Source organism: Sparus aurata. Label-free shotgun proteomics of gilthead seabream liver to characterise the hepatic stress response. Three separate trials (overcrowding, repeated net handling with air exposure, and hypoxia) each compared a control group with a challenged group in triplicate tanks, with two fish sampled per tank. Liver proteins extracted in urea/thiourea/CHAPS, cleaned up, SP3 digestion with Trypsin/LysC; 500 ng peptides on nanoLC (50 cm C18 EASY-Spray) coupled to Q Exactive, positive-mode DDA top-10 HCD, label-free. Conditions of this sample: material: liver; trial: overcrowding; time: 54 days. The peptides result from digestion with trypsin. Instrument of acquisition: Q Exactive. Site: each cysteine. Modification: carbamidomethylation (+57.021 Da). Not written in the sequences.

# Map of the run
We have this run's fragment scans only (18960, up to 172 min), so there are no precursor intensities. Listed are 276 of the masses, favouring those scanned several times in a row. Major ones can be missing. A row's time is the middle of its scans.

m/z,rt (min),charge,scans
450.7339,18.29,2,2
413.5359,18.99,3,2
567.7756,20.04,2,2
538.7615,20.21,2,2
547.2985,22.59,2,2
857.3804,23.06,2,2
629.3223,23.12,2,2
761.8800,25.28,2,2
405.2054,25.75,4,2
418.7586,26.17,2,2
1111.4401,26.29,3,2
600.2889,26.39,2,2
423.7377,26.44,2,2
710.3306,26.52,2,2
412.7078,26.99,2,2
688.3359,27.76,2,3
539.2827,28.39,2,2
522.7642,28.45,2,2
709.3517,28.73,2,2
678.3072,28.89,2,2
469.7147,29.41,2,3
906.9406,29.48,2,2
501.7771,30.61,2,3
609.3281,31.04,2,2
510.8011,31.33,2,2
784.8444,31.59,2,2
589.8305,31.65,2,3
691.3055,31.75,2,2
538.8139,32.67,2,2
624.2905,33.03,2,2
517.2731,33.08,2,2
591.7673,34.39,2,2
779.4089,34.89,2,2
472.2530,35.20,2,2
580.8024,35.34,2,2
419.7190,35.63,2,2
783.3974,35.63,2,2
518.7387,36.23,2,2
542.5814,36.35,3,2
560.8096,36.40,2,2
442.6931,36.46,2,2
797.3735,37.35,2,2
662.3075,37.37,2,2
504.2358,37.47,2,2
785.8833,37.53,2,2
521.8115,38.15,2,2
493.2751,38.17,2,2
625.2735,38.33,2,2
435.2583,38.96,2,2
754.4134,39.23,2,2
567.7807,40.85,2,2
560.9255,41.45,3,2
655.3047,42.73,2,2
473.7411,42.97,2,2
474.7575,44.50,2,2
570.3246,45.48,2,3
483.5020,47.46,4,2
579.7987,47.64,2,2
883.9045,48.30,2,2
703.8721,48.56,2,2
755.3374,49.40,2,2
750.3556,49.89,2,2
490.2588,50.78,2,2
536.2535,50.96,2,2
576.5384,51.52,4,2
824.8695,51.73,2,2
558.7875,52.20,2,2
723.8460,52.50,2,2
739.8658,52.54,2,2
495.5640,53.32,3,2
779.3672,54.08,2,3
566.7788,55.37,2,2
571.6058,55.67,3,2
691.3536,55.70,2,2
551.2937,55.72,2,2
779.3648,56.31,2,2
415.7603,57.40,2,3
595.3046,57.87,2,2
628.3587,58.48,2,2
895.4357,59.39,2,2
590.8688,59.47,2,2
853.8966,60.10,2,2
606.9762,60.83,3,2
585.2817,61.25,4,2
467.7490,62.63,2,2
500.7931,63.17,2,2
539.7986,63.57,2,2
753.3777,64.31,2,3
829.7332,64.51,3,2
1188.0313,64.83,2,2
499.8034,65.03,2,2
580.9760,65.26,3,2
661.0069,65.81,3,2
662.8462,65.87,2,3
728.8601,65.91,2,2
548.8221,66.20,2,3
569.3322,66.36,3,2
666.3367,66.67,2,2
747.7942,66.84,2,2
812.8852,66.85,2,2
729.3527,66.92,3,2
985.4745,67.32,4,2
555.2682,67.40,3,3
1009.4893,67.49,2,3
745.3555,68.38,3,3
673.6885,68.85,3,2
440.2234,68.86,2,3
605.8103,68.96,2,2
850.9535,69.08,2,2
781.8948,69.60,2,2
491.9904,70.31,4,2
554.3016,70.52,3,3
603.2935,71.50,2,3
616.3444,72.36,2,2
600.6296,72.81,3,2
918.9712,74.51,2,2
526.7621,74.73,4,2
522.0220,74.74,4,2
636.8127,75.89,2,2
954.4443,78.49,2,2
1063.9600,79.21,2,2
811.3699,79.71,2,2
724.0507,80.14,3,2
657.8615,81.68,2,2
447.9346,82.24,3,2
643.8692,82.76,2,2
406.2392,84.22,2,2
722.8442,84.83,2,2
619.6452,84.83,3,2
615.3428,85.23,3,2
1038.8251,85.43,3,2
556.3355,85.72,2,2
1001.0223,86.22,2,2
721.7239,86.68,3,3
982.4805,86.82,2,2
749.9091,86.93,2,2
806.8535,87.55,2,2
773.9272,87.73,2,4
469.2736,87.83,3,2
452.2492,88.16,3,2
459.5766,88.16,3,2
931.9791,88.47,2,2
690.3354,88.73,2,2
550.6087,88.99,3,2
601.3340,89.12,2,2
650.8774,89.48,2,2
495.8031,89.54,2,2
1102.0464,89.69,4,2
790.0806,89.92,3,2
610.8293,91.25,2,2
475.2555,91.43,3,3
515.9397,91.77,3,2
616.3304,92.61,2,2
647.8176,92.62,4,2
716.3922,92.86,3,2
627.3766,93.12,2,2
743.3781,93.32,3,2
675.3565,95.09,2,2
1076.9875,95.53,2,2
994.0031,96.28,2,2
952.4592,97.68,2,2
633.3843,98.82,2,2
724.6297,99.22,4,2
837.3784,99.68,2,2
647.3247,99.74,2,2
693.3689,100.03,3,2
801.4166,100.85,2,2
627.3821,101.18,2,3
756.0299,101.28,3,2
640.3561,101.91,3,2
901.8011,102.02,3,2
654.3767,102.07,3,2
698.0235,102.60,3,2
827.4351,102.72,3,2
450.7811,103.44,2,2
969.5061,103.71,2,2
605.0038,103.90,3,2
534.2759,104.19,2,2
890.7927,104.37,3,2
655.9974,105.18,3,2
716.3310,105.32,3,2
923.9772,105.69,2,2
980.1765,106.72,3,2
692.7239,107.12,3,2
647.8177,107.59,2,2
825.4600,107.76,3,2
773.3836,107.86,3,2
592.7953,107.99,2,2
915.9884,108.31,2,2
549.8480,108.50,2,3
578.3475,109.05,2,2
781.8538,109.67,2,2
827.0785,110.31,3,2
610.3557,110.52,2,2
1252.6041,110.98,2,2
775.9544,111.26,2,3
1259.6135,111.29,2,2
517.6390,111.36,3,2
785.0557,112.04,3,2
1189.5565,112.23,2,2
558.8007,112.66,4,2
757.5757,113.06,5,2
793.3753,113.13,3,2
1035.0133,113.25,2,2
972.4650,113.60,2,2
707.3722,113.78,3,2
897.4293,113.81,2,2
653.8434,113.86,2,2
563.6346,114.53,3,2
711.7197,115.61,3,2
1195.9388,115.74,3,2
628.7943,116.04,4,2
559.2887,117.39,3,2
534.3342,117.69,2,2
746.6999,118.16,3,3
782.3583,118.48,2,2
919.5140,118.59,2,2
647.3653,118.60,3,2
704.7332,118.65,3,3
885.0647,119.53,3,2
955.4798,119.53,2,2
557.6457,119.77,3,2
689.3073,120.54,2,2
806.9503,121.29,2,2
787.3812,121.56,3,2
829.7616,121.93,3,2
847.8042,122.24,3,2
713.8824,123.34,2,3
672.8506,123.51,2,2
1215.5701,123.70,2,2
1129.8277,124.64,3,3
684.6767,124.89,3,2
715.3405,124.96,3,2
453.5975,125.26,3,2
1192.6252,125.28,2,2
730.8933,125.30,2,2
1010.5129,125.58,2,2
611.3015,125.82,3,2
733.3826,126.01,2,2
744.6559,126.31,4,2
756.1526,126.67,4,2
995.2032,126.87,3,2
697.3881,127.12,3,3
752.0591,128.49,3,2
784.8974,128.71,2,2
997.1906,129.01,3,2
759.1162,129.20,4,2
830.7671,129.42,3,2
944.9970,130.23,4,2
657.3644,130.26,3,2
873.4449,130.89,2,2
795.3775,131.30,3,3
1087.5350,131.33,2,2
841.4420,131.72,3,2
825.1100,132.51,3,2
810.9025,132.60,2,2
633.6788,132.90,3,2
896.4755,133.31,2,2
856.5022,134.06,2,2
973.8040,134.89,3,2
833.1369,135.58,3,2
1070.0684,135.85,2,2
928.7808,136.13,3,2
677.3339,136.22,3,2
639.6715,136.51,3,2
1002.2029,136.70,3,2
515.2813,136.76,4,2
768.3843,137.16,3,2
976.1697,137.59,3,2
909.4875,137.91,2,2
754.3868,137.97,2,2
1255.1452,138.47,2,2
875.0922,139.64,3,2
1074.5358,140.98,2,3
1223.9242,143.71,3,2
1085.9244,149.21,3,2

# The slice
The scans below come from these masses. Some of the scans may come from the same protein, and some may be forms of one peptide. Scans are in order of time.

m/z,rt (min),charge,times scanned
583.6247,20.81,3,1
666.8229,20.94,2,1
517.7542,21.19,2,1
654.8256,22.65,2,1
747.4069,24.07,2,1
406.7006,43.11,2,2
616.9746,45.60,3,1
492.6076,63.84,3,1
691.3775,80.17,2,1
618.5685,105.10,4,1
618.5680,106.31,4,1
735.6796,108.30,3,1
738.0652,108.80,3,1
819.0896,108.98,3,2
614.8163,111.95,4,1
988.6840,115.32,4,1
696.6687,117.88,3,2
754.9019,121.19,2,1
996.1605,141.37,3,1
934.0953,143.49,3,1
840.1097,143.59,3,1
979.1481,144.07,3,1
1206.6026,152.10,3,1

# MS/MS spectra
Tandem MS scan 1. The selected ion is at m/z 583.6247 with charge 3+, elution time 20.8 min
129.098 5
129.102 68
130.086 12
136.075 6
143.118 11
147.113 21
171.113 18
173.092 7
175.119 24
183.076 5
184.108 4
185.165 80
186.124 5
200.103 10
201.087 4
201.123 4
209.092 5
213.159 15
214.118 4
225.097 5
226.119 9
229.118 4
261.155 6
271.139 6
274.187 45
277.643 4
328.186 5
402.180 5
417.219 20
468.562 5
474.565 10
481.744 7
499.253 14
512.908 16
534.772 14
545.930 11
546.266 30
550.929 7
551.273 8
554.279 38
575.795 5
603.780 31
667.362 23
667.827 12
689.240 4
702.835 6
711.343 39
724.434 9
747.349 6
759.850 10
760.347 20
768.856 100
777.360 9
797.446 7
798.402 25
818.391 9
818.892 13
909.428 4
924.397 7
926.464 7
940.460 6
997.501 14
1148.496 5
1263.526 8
Candidate: LVDSKDECSGRVEVR
Match confidence: confident, 99%
Source protein: Soluble scavenger receptor cysteine-rich domain-containing protein SSC5D (LOC115573554, A0A671VY82) (or a close relative)
Peak identities: y13++ = 768.856, a2+ = 185.165, y2+ = 274.187, y12++ = 711.343, y10++ = 603.780, y9++ = 546.266, y1+ = 175.119, y13-NH3++ = 760.347, y13+++ = 512.908, b2+ = 213.159, y14++ M+1 = 818.892, y11++ = 667.827, y14+++ = 545.930, y12+++ = 474.565, y13-H2O++ = 759.850, y14++ = 818.391, y8++ = 481.744, y12-NH3++ = 702.835, b3+ = 328.186, int(VE) = 229.118, int(VE-CO) = 201.123

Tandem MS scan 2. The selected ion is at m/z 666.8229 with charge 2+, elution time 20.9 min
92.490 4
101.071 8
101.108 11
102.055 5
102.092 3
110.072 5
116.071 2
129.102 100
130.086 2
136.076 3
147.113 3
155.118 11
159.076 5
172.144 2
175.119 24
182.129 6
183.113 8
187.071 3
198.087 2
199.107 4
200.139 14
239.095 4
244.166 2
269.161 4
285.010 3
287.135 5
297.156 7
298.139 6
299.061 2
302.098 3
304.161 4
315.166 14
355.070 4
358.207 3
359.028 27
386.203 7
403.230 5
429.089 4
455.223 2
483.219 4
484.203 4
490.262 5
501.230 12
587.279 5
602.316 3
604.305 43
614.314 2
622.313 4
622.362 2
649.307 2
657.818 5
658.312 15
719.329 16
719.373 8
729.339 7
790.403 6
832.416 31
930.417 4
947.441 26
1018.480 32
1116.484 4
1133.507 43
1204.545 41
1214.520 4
Candidate: KADADLDNSVER
Match confidence: confident, 99%
Source protein: Soluble scavenger receptor cysteine-rich domain-containing protein SSC5D (LOC115573554, A0A671VY82)
Peak identities: y5+ = 604.305, y10+ = 1133.507, y11+ = 1204.545, y9+ = 1018.480, y7+ = 832.416, y8+ = 947.441, y1+ = 175.119, y6+ = 719.329, parent-NH3++ = 658.312, b2+ = 200.139, b3+ = 315.166, b5+ = 501.230, a1+ = 101.108, b2-NH3+ = 183.113, b4+ = 386.203, b7+ = 729.339, b3-H2O+ = 297.156, b3-NH3+ = 298.139, b2-H2O+ = 182.129, y4+ = 490.262, y3+ = 403.230, parent-H2O++ = 657.818, int(AD-CO) = 159.076, y5-NH3+ = 587.279, immonium E = 102.055, y2-NH3+ = 287.135, y10-NH3+ = 1116.484, y2+ = 304.161, b5-H2O+ = 483.219, b9+ = 930.417, b5-NH3+ = 484.203, a4+ = 358.207, int(AD) = 187.071, int(DAD) = 302.098, b6+ = 614.314, a2+ = 172.144

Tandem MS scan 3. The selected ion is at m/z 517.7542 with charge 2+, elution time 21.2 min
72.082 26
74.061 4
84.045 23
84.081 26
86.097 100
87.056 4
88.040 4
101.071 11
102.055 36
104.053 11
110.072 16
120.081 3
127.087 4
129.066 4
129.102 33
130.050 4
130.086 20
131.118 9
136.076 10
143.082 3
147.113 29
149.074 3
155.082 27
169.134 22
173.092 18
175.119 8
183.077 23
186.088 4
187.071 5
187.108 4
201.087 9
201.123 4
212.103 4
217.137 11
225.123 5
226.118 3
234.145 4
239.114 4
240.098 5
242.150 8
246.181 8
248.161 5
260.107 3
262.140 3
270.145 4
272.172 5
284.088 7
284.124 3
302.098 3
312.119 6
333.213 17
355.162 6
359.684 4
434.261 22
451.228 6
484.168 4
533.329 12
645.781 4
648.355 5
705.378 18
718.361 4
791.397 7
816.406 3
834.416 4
Candidate: EAEGDVTSVK
Match confidence: confident, 99%
Source protein: T-complex protein 1 subunit theta (CCT8, A0A671WRU4)
Peak identities: a1+ = 102.055, y1-H2O+ = 129.102, y1+ = 147.113, immonium K-NH3 = 84.081, immonium V = 72.082, immonium E-H2O = 84.045, b2-H2O+ = 183.077, y4+ = 434.261, y1-NH3+ = 130.086, a2+ = 173.092, y7+ = 705.378, y3+ = 333.213, y5+ = 533.329, b2+ = 201.087, y2+ = 246.181, int(EGD-H2O) = 284.088, b3-H2O+ = 312.119, y6+ = 648.355, immonium T = 74.061, immonium D = 88.040, y8+ = 834.416, b5-H2O+ = 484.168, int(EGD) = 302.098, y8-H2O+ = 816.406

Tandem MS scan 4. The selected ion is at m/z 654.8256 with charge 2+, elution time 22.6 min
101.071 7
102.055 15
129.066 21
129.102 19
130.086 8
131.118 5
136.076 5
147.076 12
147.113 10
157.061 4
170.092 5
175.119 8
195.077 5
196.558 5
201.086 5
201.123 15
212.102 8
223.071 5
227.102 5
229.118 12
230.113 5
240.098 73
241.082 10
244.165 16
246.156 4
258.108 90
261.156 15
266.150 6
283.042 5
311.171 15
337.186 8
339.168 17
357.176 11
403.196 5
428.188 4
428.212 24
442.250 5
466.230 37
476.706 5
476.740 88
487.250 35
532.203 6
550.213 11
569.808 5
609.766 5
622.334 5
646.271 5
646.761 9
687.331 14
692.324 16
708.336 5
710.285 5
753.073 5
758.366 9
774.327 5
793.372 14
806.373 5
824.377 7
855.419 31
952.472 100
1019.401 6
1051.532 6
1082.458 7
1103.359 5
Candidate: EQVPPAAEPENK
Match confidence: confident, 99%
Source protein: Transmembrane protein 214 (TMEM214, A0A671U0S2)
Peak identities: y9+ = 952.472, b2+ = 258.108, y9++ = 476.740, b2-H2O+ = 240.098, int(PPAAE) = 466.230, y4+ = 487.250, y8+ = 855.419, y8++ = 428.212, y1-H2O+ = 129.102, b3-H2O+ = 339.168, y2+ = 261.156, a1+ = 102.055, y6+ = 687.331, b3+ = 357.176, y1+ = 147.113, b2-NH3+ = 241.082, y7+ = 758.366, y1-NH3+ = 130.086, int(PPAA) = 337.186, immonium Q = 101.071, int(PPA) = 266.150, y10+ = 1051.532, int(AE) = 201.086, int(EP) = 227.102, a2+ = 230.113

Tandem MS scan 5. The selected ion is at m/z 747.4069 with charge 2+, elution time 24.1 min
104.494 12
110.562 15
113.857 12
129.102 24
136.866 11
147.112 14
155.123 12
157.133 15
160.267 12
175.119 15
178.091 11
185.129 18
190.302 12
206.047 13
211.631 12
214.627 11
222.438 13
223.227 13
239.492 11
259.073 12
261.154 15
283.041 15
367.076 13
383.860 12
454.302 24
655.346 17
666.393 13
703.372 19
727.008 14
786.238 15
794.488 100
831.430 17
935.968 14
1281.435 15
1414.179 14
Candidate: ALGESNQPSRPPLK
Match confidence: probable, 90%
Source protein: Transmembrane protein 214 (TMEM214, A0A671U0S2)
Peak identities: y7+ = 794.488, y4+ = 454.302, y1-H2O+ = 129.102, y13-NH3++ = 703.372, b2+ = 185.129, y12++ = 655.346, a2+ = 157.133, y1+ = 147.112

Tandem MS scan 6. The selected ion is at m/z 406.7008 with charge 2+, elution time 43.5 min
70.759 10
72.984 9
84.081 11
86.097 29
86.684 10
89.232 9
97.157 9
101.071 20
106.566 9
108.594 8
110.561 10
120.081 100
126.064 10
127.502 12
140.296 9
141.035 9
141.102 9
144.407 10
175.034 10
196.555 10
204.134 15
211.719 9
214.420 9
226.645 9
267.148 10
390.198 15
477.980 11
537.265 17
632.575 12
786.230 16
Candidate: GAFFGEGK
Match confidence: probable, 90%
Source protein: Soluble scavenger receptor cysteine-rich domain-containing protein SSC5D (LOC115573554, A0A671VY82)
Peak identities: immonium F = 120.081, a2+ = 101.071, y5+ = 537.265, y2+ = 204.134, y4+ = 390.198, immonium K-NH3 = 84.081

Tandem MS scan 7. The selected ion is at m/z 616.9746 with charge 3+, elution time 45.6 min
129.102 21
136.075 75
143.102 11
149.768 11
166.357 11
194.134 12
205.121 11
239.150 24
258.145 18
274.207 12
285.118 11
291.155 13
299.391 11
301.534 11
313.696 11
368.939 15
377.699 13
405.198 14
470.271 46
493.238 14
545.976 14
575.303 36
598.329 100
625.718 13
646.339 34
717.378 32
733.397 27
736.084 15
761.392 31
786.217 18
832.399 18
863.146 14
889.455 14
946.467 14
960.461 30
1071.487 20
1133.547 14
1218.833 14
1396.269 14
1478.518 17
Candidate: VRVDQYQGADAAGLEEK
Match confidence: confident, 99%
Source protein: Thioredoxin-like 1 (TXNL1, A0A671V7N9)
Peak identities: b5+ = 598.329, immonium Y = 136.075, b4+ = 470.271, y5+ = 575.303, y6+ = 646.339, y7+ = 717.378, b6+ = 761.392, y10+ = 960.461, a6+ = 733.397, b2-NH3+ = 239.150, y1-H2O+ = 129.102, y11-NH3+ = 1071.487, y8+ = 832.399, y2-H2O+ = 258.145, b8+ = 946.467, b7+ = 889.455, y3+ = 405.198, b5-NH3++ = 291.155

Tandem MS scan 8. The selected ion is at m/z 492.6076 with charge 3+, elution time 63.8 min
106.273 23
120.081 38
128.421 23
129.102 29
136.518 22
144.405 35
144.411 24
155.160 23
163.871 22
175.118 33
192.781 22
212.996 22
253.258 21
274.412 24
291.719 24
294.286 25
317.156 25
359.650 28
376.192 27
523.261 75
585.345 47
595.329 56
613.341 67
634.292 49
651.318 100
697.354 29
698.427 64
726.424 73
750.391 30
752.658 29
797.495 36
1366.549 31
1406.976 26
Candidate: RGLGAGTLVQFSNR
Match confidence: probable, 90%
Source protein: Soluble scavenger receptor cysteine-rich domain-containing protein SSC5D (LOC115573554, A0A671VY82)
Peak identities: y5+ = 651.318, y4+ = 523.261, b8+ = 726.424, b7+ = 613.341, a8+ = 698.427, b7-H2O+ = 595.329, y5-NH3+ = 634.292, a7+ = 585.345, immonium F = 120.081, y1+ = 175.118, y6+ = 750.391, y3+ = 376.192, y5-H2O++ = 317.156

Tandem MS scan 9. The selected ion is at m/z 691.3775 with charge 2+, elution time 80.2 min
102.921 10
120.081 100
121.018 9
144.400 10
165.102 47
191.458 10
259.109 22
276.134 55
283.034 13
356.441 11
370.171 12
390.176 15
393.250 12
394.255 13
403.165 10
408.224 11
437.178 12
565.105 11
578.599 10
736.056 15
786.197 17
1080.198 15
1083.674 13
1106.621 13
Candidate: FQNVQSATLFVK
Match confidence: probable, 90%
Source protein: Thioredoxin-like 1 (TXNL1, A0A671V7N9)
Peak identities: immonium F = 120.081, b2+ = 276.134, b2-NH3+ = 259.109, b3+ = 390.176, y10+ = 1106.621, y3+ = 393.250

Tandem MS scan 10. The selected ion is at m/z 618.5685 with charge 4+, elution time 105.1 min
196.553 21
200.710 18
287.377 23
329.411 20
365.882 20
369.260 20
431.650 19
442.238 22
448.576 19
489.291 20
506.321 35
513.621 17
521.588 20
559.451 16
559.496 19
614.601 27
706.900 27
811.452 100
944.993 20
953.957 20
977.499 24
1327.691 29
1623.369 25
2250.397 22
Candidate: VIRHPNYNSWNIDNDIM[+15.9949]LIK
Match confidence: possible, 60%
Source protein: trypsin (LOC115566653, A0A671WLF8), if the peptide is right
Peak identities: b4+ = 506.321, y8+ = 977.499, b4-NH3+ = 489.291, b3+ = 369.260

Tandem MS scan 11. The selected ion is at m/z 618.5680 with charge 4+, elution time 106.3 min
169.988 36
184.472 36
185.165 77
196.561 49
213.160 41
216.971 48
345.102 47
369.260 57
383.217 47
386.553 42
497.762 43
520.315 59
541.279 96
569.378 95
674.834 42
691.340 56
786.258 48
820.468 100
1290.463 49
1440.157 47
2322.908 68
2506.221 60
Candidate: VIRHPNYNSWNIDNDIM[+15.9949]LIK
Match confidence: probable, 90%
Source protein: trypsin (LOC115566653, A0A671WLF8)
Peak identities: b9++ = 541.279, a2+ = 185.165, y4+ = 520.315, b3+ = 369.260, b11++ = 691.340, int(DND) = 345.102, b8++ = 497.762, b2+ = 213.160

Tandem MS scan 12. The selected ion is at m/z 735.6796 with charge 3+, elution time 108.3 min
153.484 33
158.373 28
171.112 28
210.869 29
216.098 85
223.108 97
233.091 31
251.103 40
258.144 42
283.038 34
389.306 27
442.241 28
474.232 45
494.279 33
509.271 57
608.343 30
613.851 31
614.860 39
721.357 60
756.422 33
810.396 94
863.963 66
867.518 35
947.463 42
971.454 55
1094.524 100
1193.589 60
Candidate: YSQNEAATFVFHSVDFSQK
Match confidence: probable, 90%
Source protein: Soluble scavenger receptor cysteine-rich domain-containing protein SSC5D (LOC115573554, A0A671VY82)
Peak identities: y9+ = 1094.524, a2+ = 223.108, y7+ = 810.396, int(SQ) = 216.098, y10+ = 1193.589, y12++ = 721.357, y4+ = 509.271, y8++ = 474.232, y8+ = 947.463, y2-NH3+ = 258.144, b2+ = 251.103, b2-H2O+ = 233.091

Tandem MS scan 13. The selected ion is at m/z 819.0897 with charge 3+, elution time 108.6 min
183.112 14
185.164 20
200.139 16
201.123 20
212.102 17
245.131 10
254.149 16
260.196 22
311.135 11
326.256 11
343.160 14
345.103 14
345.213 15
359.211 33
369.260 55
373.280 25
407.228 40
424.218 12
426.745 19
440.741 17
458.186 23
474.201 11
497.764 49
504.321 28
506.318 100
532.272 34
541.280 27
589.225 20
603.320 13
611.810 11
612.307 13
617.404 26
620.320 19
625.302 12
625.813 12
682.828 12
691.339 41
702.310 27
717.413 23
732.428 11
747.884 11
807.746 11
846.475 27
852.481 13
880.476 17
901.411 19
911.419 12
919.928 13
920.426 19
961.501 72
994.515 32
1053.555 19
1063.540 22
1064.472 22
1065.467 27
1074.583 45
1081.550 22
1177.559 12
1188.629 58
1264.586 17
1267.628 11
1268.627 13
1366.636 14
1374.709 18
Compared with scan 11, the neutral mass is about 16.00 Da lighter. The peaks in common include scan 11's b3+, b8++, b9++ and b11++. Shifted by that mass: scan 11's y4+ to 504.321.
Candidate: VIRHPNYNSWNIDNDIMLIK
Match confidence: confident, 99%
Source protein: trypsin (LOC115566653, A0A671WLF8)
Peak identities: b4+ = 506.318, y8+ = 961.501, y10+ = 1188.629, b3+ = 369.260, b8++ = 497.764, y9+ = 1074.583, b11++ = 691.339, b9-H2O++ = 532.272, b6++ = 359.211, b8+ = 994.515, y4+ = 504.321, b9++ = 541.280, y7+ = 846.475, y5+ = 617.404, y3+ = 373.280, b6+ = 717.413, int(IDND) = 458.186, b9+ = 1081.550, b9-H2O+ = 1063.540, y2+ = 260.196, a2+ = 185.164, b15++ M+1 = 920.426, a9+ = 1053.555, y11+ = 1374.709, b7++ = 440.741, int(PN) = 212.102, b7+ = 880.476, int(DND) = 345.103, int(NID) = 343.160, a7+ = 852.481, b10+ M+1 = 1268.627, b15++ = 919.928, b15-NH3++ = 911.419, b11-NH3++ = 682.828, b10+ = 1267.628, b12++ = 747.884, int(NDIM) = 474.201, y6+ = 732.428, int(IM) = 245.131

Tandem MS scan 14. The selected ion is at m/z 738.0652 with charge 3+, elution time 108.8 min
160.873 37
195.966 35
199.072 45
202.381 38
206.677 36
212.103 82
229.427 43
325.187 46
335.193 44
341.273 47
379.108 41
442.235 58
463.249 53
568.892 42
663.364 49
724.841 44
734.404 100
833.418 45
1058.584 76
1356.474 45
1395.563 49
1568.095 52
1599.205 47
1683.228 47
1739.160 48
Candidate: EENIQTVLINPNIATVQTSK
Match confidence: probable, 90%
Source protein: Multifunctional protein CAD (CAD, A0A671UBA5)
Peak identities: y7+ = 734.404, y10+ = 1058.584, y4+ = 463.249, y6+ = 663.364, int(INP) = 325.187, y3+ = 335.193

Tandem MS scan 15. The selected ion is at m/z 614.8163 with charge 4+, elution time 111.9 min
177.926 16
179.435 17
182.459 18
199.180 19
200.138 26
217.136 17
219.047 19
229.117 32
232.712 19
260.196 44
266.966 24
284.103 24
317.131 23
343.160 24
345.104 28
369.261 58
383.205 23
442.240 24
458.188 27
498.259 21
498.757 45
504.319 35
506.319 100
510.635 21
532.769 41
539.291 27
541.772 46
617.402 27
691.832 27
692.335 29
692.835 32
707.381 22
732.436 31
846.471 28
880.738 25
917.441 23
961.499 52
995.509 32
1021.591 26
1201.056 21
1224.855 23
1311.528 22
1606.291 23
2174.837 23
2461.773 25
Relative to scan 13, this peptide measures about 0.99 Da heavier. Recurring here: that scan's b3+, b4+, y2+, y4+, y5+, y6+, y7+ and y8+. Moved by the same mass, divided by the ion's charge: scan 13's b8+ to 995.509, b8++ to 498.259, b9++ to 541.772, b11++ to 691.832.
Candidate: VIRHPN[+0.9840]YNSWNIDNDIMLIK
Match confidence: possible, 55%
Lower-ranked matches: VIRHPNYN[+0.9840]SWNIDNDIMLIK (possible, 45%)
Positional isomers that this scan does not fully resolve.
Source protein: trypsin (LOC115566653, A0A671WLF8)
Peak identities, assuming the first: b4+ = 506.319, b3+ = 369.261, y8+ = 961.499, b9++ = 541.772, y2+ = 260.196, b9-H2O++ = 532.769, y4+ = 504.319, b8+ = 995.509, int(ID) = 229.117, b11++ M+2 = 692.835, y6+ = 732.436, b11++ M+1 = 692.335, int(DND) = 345.104, y7+ = 846.471, int(IDND) = 458.188, b11++ = 691.832, y5+ = 617.402, int(NID) = 343.160, b8++ = 498.259

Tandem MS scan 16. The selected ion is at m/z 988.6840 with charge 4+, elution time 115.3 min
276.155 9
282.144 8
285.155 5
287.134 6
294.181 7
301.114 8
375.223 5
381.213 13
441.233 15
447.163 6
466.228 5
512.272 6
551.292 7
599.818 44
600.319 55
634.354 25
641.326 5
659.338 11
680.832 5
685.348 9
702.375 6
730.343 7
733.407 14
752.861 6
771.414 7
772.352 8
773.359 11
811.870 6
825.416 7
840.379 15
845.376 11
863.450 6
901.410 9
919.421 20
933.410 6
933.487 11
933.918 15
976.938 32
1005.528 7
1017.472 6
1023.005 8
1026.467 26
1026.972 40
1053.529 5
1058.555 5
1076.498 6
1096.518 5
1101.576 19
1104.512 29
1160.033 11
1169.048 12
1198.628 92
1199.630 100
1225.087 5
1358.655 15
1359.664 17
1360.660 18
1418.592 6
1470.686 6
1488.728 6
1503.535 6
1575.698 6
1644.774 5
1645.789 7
Candidate: SCQGDSGGPVVCNGQLQGVVSWGYGCAERDHPGVYAK
Match confidence: probable, 90%
Source protein: trypsin (LOC115566653, A0A671WLF8)
Peak identities: y18++ M+1 = 1026.972, y17++ = 976.938, y20++ = 1104.512, y18++ = 1026.467, y6+ = 634.354, y15++ = 840.379, y3+ = 381.213, y21-NH3++ = 1160.033, int(QGD) = 301.114, y13++ = 730.343, y7+ = 771.414, y18-H2O++ = 1017.472, y16++ = 933.410, y14++ = 811.870, y22++ = 1225.087, int(QGV) = 285.155

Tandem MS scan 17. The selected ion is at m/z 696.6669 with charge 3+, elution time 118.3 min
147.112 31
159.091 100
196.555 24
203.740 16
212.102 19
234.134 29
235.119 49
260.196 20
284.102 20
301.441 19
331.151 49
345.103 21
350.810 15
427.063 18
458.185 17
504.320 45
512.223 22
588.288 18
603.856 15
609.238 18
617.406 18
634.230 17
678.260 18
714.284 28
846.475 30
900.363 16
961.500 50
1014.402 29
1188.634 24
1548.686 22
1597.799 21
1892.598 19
Compared with scan 13, this peptide measures about 367.27 Da lighter. Recurring here: that scan's y2+, y4+, y5+, y7+, y8+ and y10+. Shifted by that mass: scan 13's b9+ to 714.284 (b6+ here), b10+ to 900.363 (b7+ here).
Candidate: HPNYN[+0.9840]SWNIDNDIMLIK
Match confidence: probable, 90%
Source protein: trypsin (LOC115566653, A0A671WLF8)
Peak identities: immonium W = 159.091, y8+ = 961.500, b3-H2O+ = 331.151, b2+ = 235.119, y4+ = 504.320, y1+ = 147.112, y7+ = 846.475, b8+ = 1014.402, b6+ = 714.284, y10+ = 1188.634, b4+ = 512.223, int(DND) = 345.103, y2+ = 260.196, int(PN) = 212.102, y5+ = 617.406, b5-H2O+ = 609.238, int(IDND) = 458.185, b7+ = 900.363

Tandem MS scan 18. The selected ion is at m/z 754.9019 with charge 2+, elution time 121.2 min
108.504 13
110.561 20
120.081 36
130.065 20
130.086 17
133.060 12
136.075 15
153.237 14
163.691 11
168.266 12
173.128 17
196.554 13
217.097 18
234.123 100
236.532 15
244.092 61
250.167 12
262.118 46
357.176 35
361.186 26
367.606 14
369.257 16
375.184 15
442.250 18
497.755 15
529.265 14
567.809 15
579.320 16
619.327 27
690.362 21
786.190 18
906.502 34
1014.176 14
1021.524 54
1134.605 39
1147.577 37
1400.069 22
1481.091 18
Candidate: SSSILDDVLRFEK
Match confidence: probable, 90%
Source protein: Fibrinogen gamma chain (FGG, A0A671YIN0)
Peak identities: b3-H2O+ = 244.092, y8+ = 1021.524, y9+ = 1134.605, immonium F = 120.081, b4-H2O+ = 357.176, y7+ = 906.502, y1-NH3+ = 130.086, y4+ = 579.320, int(VLR) = 369.257, b4+ = 375.184, y9++ = 567.809

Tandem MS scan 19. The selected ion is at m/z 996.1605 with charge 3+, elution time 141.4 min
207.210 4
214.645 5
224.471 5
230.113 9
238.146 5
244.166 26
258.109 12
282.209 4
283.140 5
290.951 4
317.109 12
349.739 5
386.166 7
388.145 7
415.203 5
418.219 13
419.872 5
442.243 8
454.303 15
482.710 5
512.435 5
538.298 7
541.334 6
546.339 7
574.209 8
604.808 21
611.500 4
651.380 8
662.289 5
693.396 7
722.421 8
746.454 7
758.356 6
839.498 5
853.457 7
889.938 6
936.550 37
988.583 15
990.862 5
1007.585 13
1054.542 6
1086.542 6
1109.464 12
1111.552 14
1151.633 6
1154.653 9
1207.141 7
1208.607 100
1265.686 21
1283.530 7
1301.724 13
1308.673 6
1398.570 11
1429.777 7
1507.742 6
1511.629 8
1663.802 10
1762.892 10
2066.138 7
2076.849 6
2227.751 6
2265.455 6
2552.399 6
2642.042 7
Candidate: RIIYTVIEYNPLLDSSNMTTEDWGR
Match confidence: probable, 90%
Source protein: asparaginase (ASPG, A0A671UXT4)
Peak identities: b10+ = 1265.686, b8+ = 988.583, y3+ = 418.219, y9+ = 1109.464, y12+ = 1398.570, y13+ = 1511.629, b4+ = 546.339, y11+ = 1283.530, b6+ = 746.454, b9+ = 1151.633, y5+ = 662.289
Probably mixed in: DSNAGELQVSDGHFVQFFAPANLSPLPK (3+, m/z 995.83): y2+ = 244.166, b3+ = 317.109, b4+ = 388.145, y4+ = 454.303, y5+ = 541.334, b6+ = 574.209, y8+ = 839.498, y9+ = 936.550, y10+ = 1007.585, y11+ = 1154.653, y12+ = 1301.724, y13+ = 1429.777

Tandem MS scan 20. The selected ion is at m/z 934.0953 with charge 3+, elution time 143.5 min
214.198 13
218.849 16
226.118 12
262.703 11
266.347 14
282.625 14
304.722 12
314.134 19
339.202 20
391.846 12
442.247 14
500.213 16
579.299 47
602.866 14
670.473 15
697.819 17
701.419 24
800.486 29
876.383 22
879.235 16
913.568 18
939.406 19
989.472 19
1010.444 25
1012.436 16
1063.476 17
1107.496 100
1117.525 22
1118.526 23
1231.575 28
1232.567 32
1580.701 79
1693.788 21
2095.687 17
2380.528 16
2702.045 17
Candidate: [+42.0106]-TTSWSDRLQNYADLPANMDGLMMK
Match confidence: probable, 90%
Source protein: 5'-nucleotidase, cytosolic IIb (nt5c2b, A0A671U8F5)
Peak identities: y10+ = 1107.496, b13+ = 1580.701, y5+ = 579.299, b10+ = 1231.575, y9+ = 1010.444, b9+ M+1 = 1118.526, b7+ = 876.383, b9+ = 1117.525, b14+ = 1693.788, b8+ = 989.472, y8+ = 939.406, b3-H2O+ = 314.134, b11++ = 697.819, b4-H2O+ = 500.213

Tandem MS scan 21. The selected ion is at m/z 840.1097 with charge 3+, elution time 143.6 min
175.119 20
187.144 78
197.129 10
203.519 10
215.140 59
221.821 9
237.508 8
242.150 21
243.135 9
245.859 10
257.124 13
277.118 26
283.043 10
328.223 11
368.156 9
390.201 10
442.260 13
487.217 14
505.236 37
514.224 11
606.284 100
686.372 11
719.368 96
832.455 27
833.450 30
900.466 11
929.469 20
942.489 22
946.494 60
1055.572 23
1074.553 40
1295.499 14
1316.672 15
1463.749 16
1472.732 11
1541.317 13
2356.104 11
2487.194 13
Candidate: TIITQEQQIFELQNLITSNER
Match confidence: confident, 99%
Source protein: Fibrinogen gamma chain (FGG, A0A671YIN0)
Peak identities: y5+ = 606.284, y6+ = 719.368, a2+ = 187.144, y8+ = 946.494, b2+ = 215.140, y9+ = 1074.553, y4+ = 505.236, y7+ = 832.455, int(FE) = 277.118, b9+ = 1055.572, b8+ = 942.489, int(QI) = 242.150, y8-NH3+ = 929.469, y1+ = 175.119, y12+ = 1463.749, y11+ = 1316.672, int(TQEQ) = 487.217, int(QQ) = 257.124, b6+ = 686.372, b3+ = 328.223, int(QEQQ) = 514.224, int(IFE) = 390.201, b2-H2O+ = 197.129, int(EL) = 243.135

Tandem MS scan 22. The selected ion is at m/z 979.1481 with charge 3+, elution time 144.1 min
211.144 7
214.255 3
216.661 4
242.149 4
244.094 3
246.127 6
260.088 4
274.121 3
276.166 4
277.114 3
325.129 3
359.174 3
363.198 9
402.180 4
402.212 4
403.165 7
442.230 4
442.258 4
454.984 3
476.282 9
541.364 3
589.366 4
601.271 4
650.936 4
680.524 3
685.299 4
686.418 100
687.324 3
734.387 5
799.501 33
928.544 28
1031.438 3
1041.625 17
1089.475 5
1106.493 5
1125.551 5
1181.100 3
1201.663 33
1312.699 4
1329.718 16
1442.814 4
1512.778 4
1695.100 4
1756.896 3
Candidate: VSGWGNTMSSVSGDQLQCLEIPILSTR
Match confidence: confident, 99%
Source protein: trypsin (LOC115566653, A0A671WLF8)
Peak identities: y6+ = 686.418, y10+ = 1201.663, y7+ = 799.501, y8+ = 928.544, y9+ = 1041.625, y11+ = 1329.718, y3+ = 363.198, y4+ = 476.282, int(CLE) = 403.165, int(IP) = 211.144, int(CL-CO) = 246.127, b11-NH3+ = 1089.475, b11+ = 1106.493, y2+ = 276.166, int(SGD) = 260.088, b6+ = 601.271, b7-NH3+ = 685.299, y11-NH3+ = 1312.699, y12+ = 1442.814, int(LQC) = 402.180, y5+ = 589.366, int(QL) = 242.149, int(CL) = 274.121, int(DQ) = 244.094

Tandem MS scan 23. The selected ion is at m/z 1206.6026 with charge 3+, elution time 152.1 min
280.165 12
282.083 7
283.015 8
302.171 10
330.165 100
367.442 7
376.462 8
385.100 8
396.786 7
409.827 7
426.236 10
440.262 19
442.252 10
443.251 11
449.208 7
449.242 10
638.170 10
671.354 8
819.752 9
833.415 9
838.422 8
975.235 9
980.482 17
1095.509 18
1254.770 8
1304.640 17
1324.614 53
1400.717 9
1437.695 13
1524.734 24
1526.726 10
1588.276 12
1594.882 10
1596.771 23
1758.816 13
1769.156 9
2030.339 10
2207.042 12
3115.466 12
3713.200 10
Candidate: SELLPTVQTLESLGYDLYASLGTADFYTEHGVK
Match confidence: probable, 90%
Source protein: Multifunctional protein CAD (CAD, A0A671UBA5)
Peak identities: b3+ = 330.165, y12+ = 1324.614, y14+ = 1524.734, y4+ = 440.262, y9+ = 1095.509, y8+ = 980.482, y16+ = 1758.816, y13+ = 1437.695, y20+ = 2207.042, y29++ = 1588.276, b4+ = 443.251, a3+ = 302.171, int(PTVQ) = 426.236, y7+ = 833.415

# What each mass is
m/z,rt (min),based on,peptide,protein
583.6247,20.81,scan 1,LVDSKDECSGRVEVR,Soluble scavenger receptor cysteine-rich domain-containing protein SSC5D (A0A671VY82) (or a close relative)
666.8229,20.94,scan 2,KADADLDNSVER,Soluble scavenger receptor cysteine-rich domain-containing protein SSC5D (A0A671VY82)
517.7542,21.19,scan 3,EAEGDVTSVK,CCT8
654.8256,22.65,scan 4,EQVPPAAEPENK,TMEM214
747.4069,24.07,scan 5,ALGESNQPSRPPLK,TMEM214
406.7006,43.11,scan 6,GAFFGEGK,Soluble scavenger receptor cysteine-rich domain-containing protein SSC5D (A0A671VY82)
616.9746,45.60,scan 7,VRVDQYQGADAAGLEEK,TXNL1
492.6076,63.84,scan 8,RGLGAGTLVQFSNR,Soluble scavenger receptor cysteine-rich domain-containing protein SSC5D (A0A671VY82)
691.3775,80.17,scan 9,FQNVQSATLFVK,TXNL1
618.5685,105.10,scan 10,VIRHPNYNSWNIDNDIM[+15.9949]LIK (uncertain),"trypsin (A0A671WLF8), if the peptide is right"
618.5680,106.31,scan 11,VIRHPNYNSWNIDNDIM[+15.9949]LIK,trypsin (A0A671WLF8)
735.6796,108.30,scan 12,YSQNEAATFVFHSVDFSQK,Soluble scavenger receptor cysteine-rich domain-containing protein SSC5D (A0A671VY82)
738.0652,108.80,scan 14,EENIQTVLINPNIATVQTSK,CAD
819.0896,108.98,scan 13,VIRHPNYNSWNIDNDIMLIK,trypsin (A0A671WLF8)
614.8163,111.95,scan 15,VIRHPN[+0.9840]YNSWNIDNDIMLIK (site uncertain),trypsin (A0A671WLF8)
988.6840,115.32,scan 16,SCQGDSGGPVVCNGQLQGVVSWGYGCAERDHPGVYAK,trypsin (A0A671WLF8)
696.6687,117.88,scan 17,HPNYN[+0.9840]SWNIDNDIMLIK,trypsin (A0A671WLF8)
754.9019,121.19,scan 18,SSSILDDVLRFEK,FGG
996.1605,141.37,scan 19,RIIYTVIEYNPLLDSSNMTTEDWGR,ASPG
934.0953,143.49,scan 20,[+42.0106]-TTSWSDRLQNYADLPANMDGLMMK,nt5c2b
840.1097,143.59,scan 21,TIITQEQQIFELQNLITSNER,FGG
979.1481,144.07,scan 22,VSGWGNTMSSVSGDQLQCLEIPILSTR,trypsin (A0A671WLF8)
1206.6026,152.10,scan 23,SELLPTVQTLESLGYDLYASLGTADFYTEHGVK,CAD

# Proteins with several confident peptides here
- Scans 1, 2, 6, 8 and 12: 5 peptides of Soluble scavenger receptor cysteine-rich domain-containing protein SSC5D (LOC115573554, A0A671VY82). These scans cover residues 82-89, 745-759, 997-1015, 1188-1201 and 1240-1251 of its 1270 residues. 1 of the peptides could also come from a close relative.
- Scans 4 and 5: 2 peptides of Transmembrane protein 214 (TMEM214, A0A671U0S2). These scans cover residues 41-54 and 73-84 of its 685 residues.
- Scans 7 and 9: 2 peptides of Thioredoxin-like 1 (TXNL1, A0A671V7N9). These scans cover residues 86-102 and 238-249 of its 337 residues.
- Scans 11, 13, 15, 16, 17 and 22: 4 peptides of trypsin (LOC115566653, A0A671WLF8). These scans cover residues 166-185, 214-240 and 266-302 of its 317 residues. Scan 10 may belong here too.
- Scans 14 and 23: 2 peptides of Multifunctional protein CAD (CAD, A0A671UBA5). These scans cover residues 436-455 and 1339-1371 of its 2241 residues.
- Scans 18 and 21: 2 peptides of Fibrinogen gamma chain (FGG, A0A671YIN0). These scans cover residues 108-141 of its 433 residues.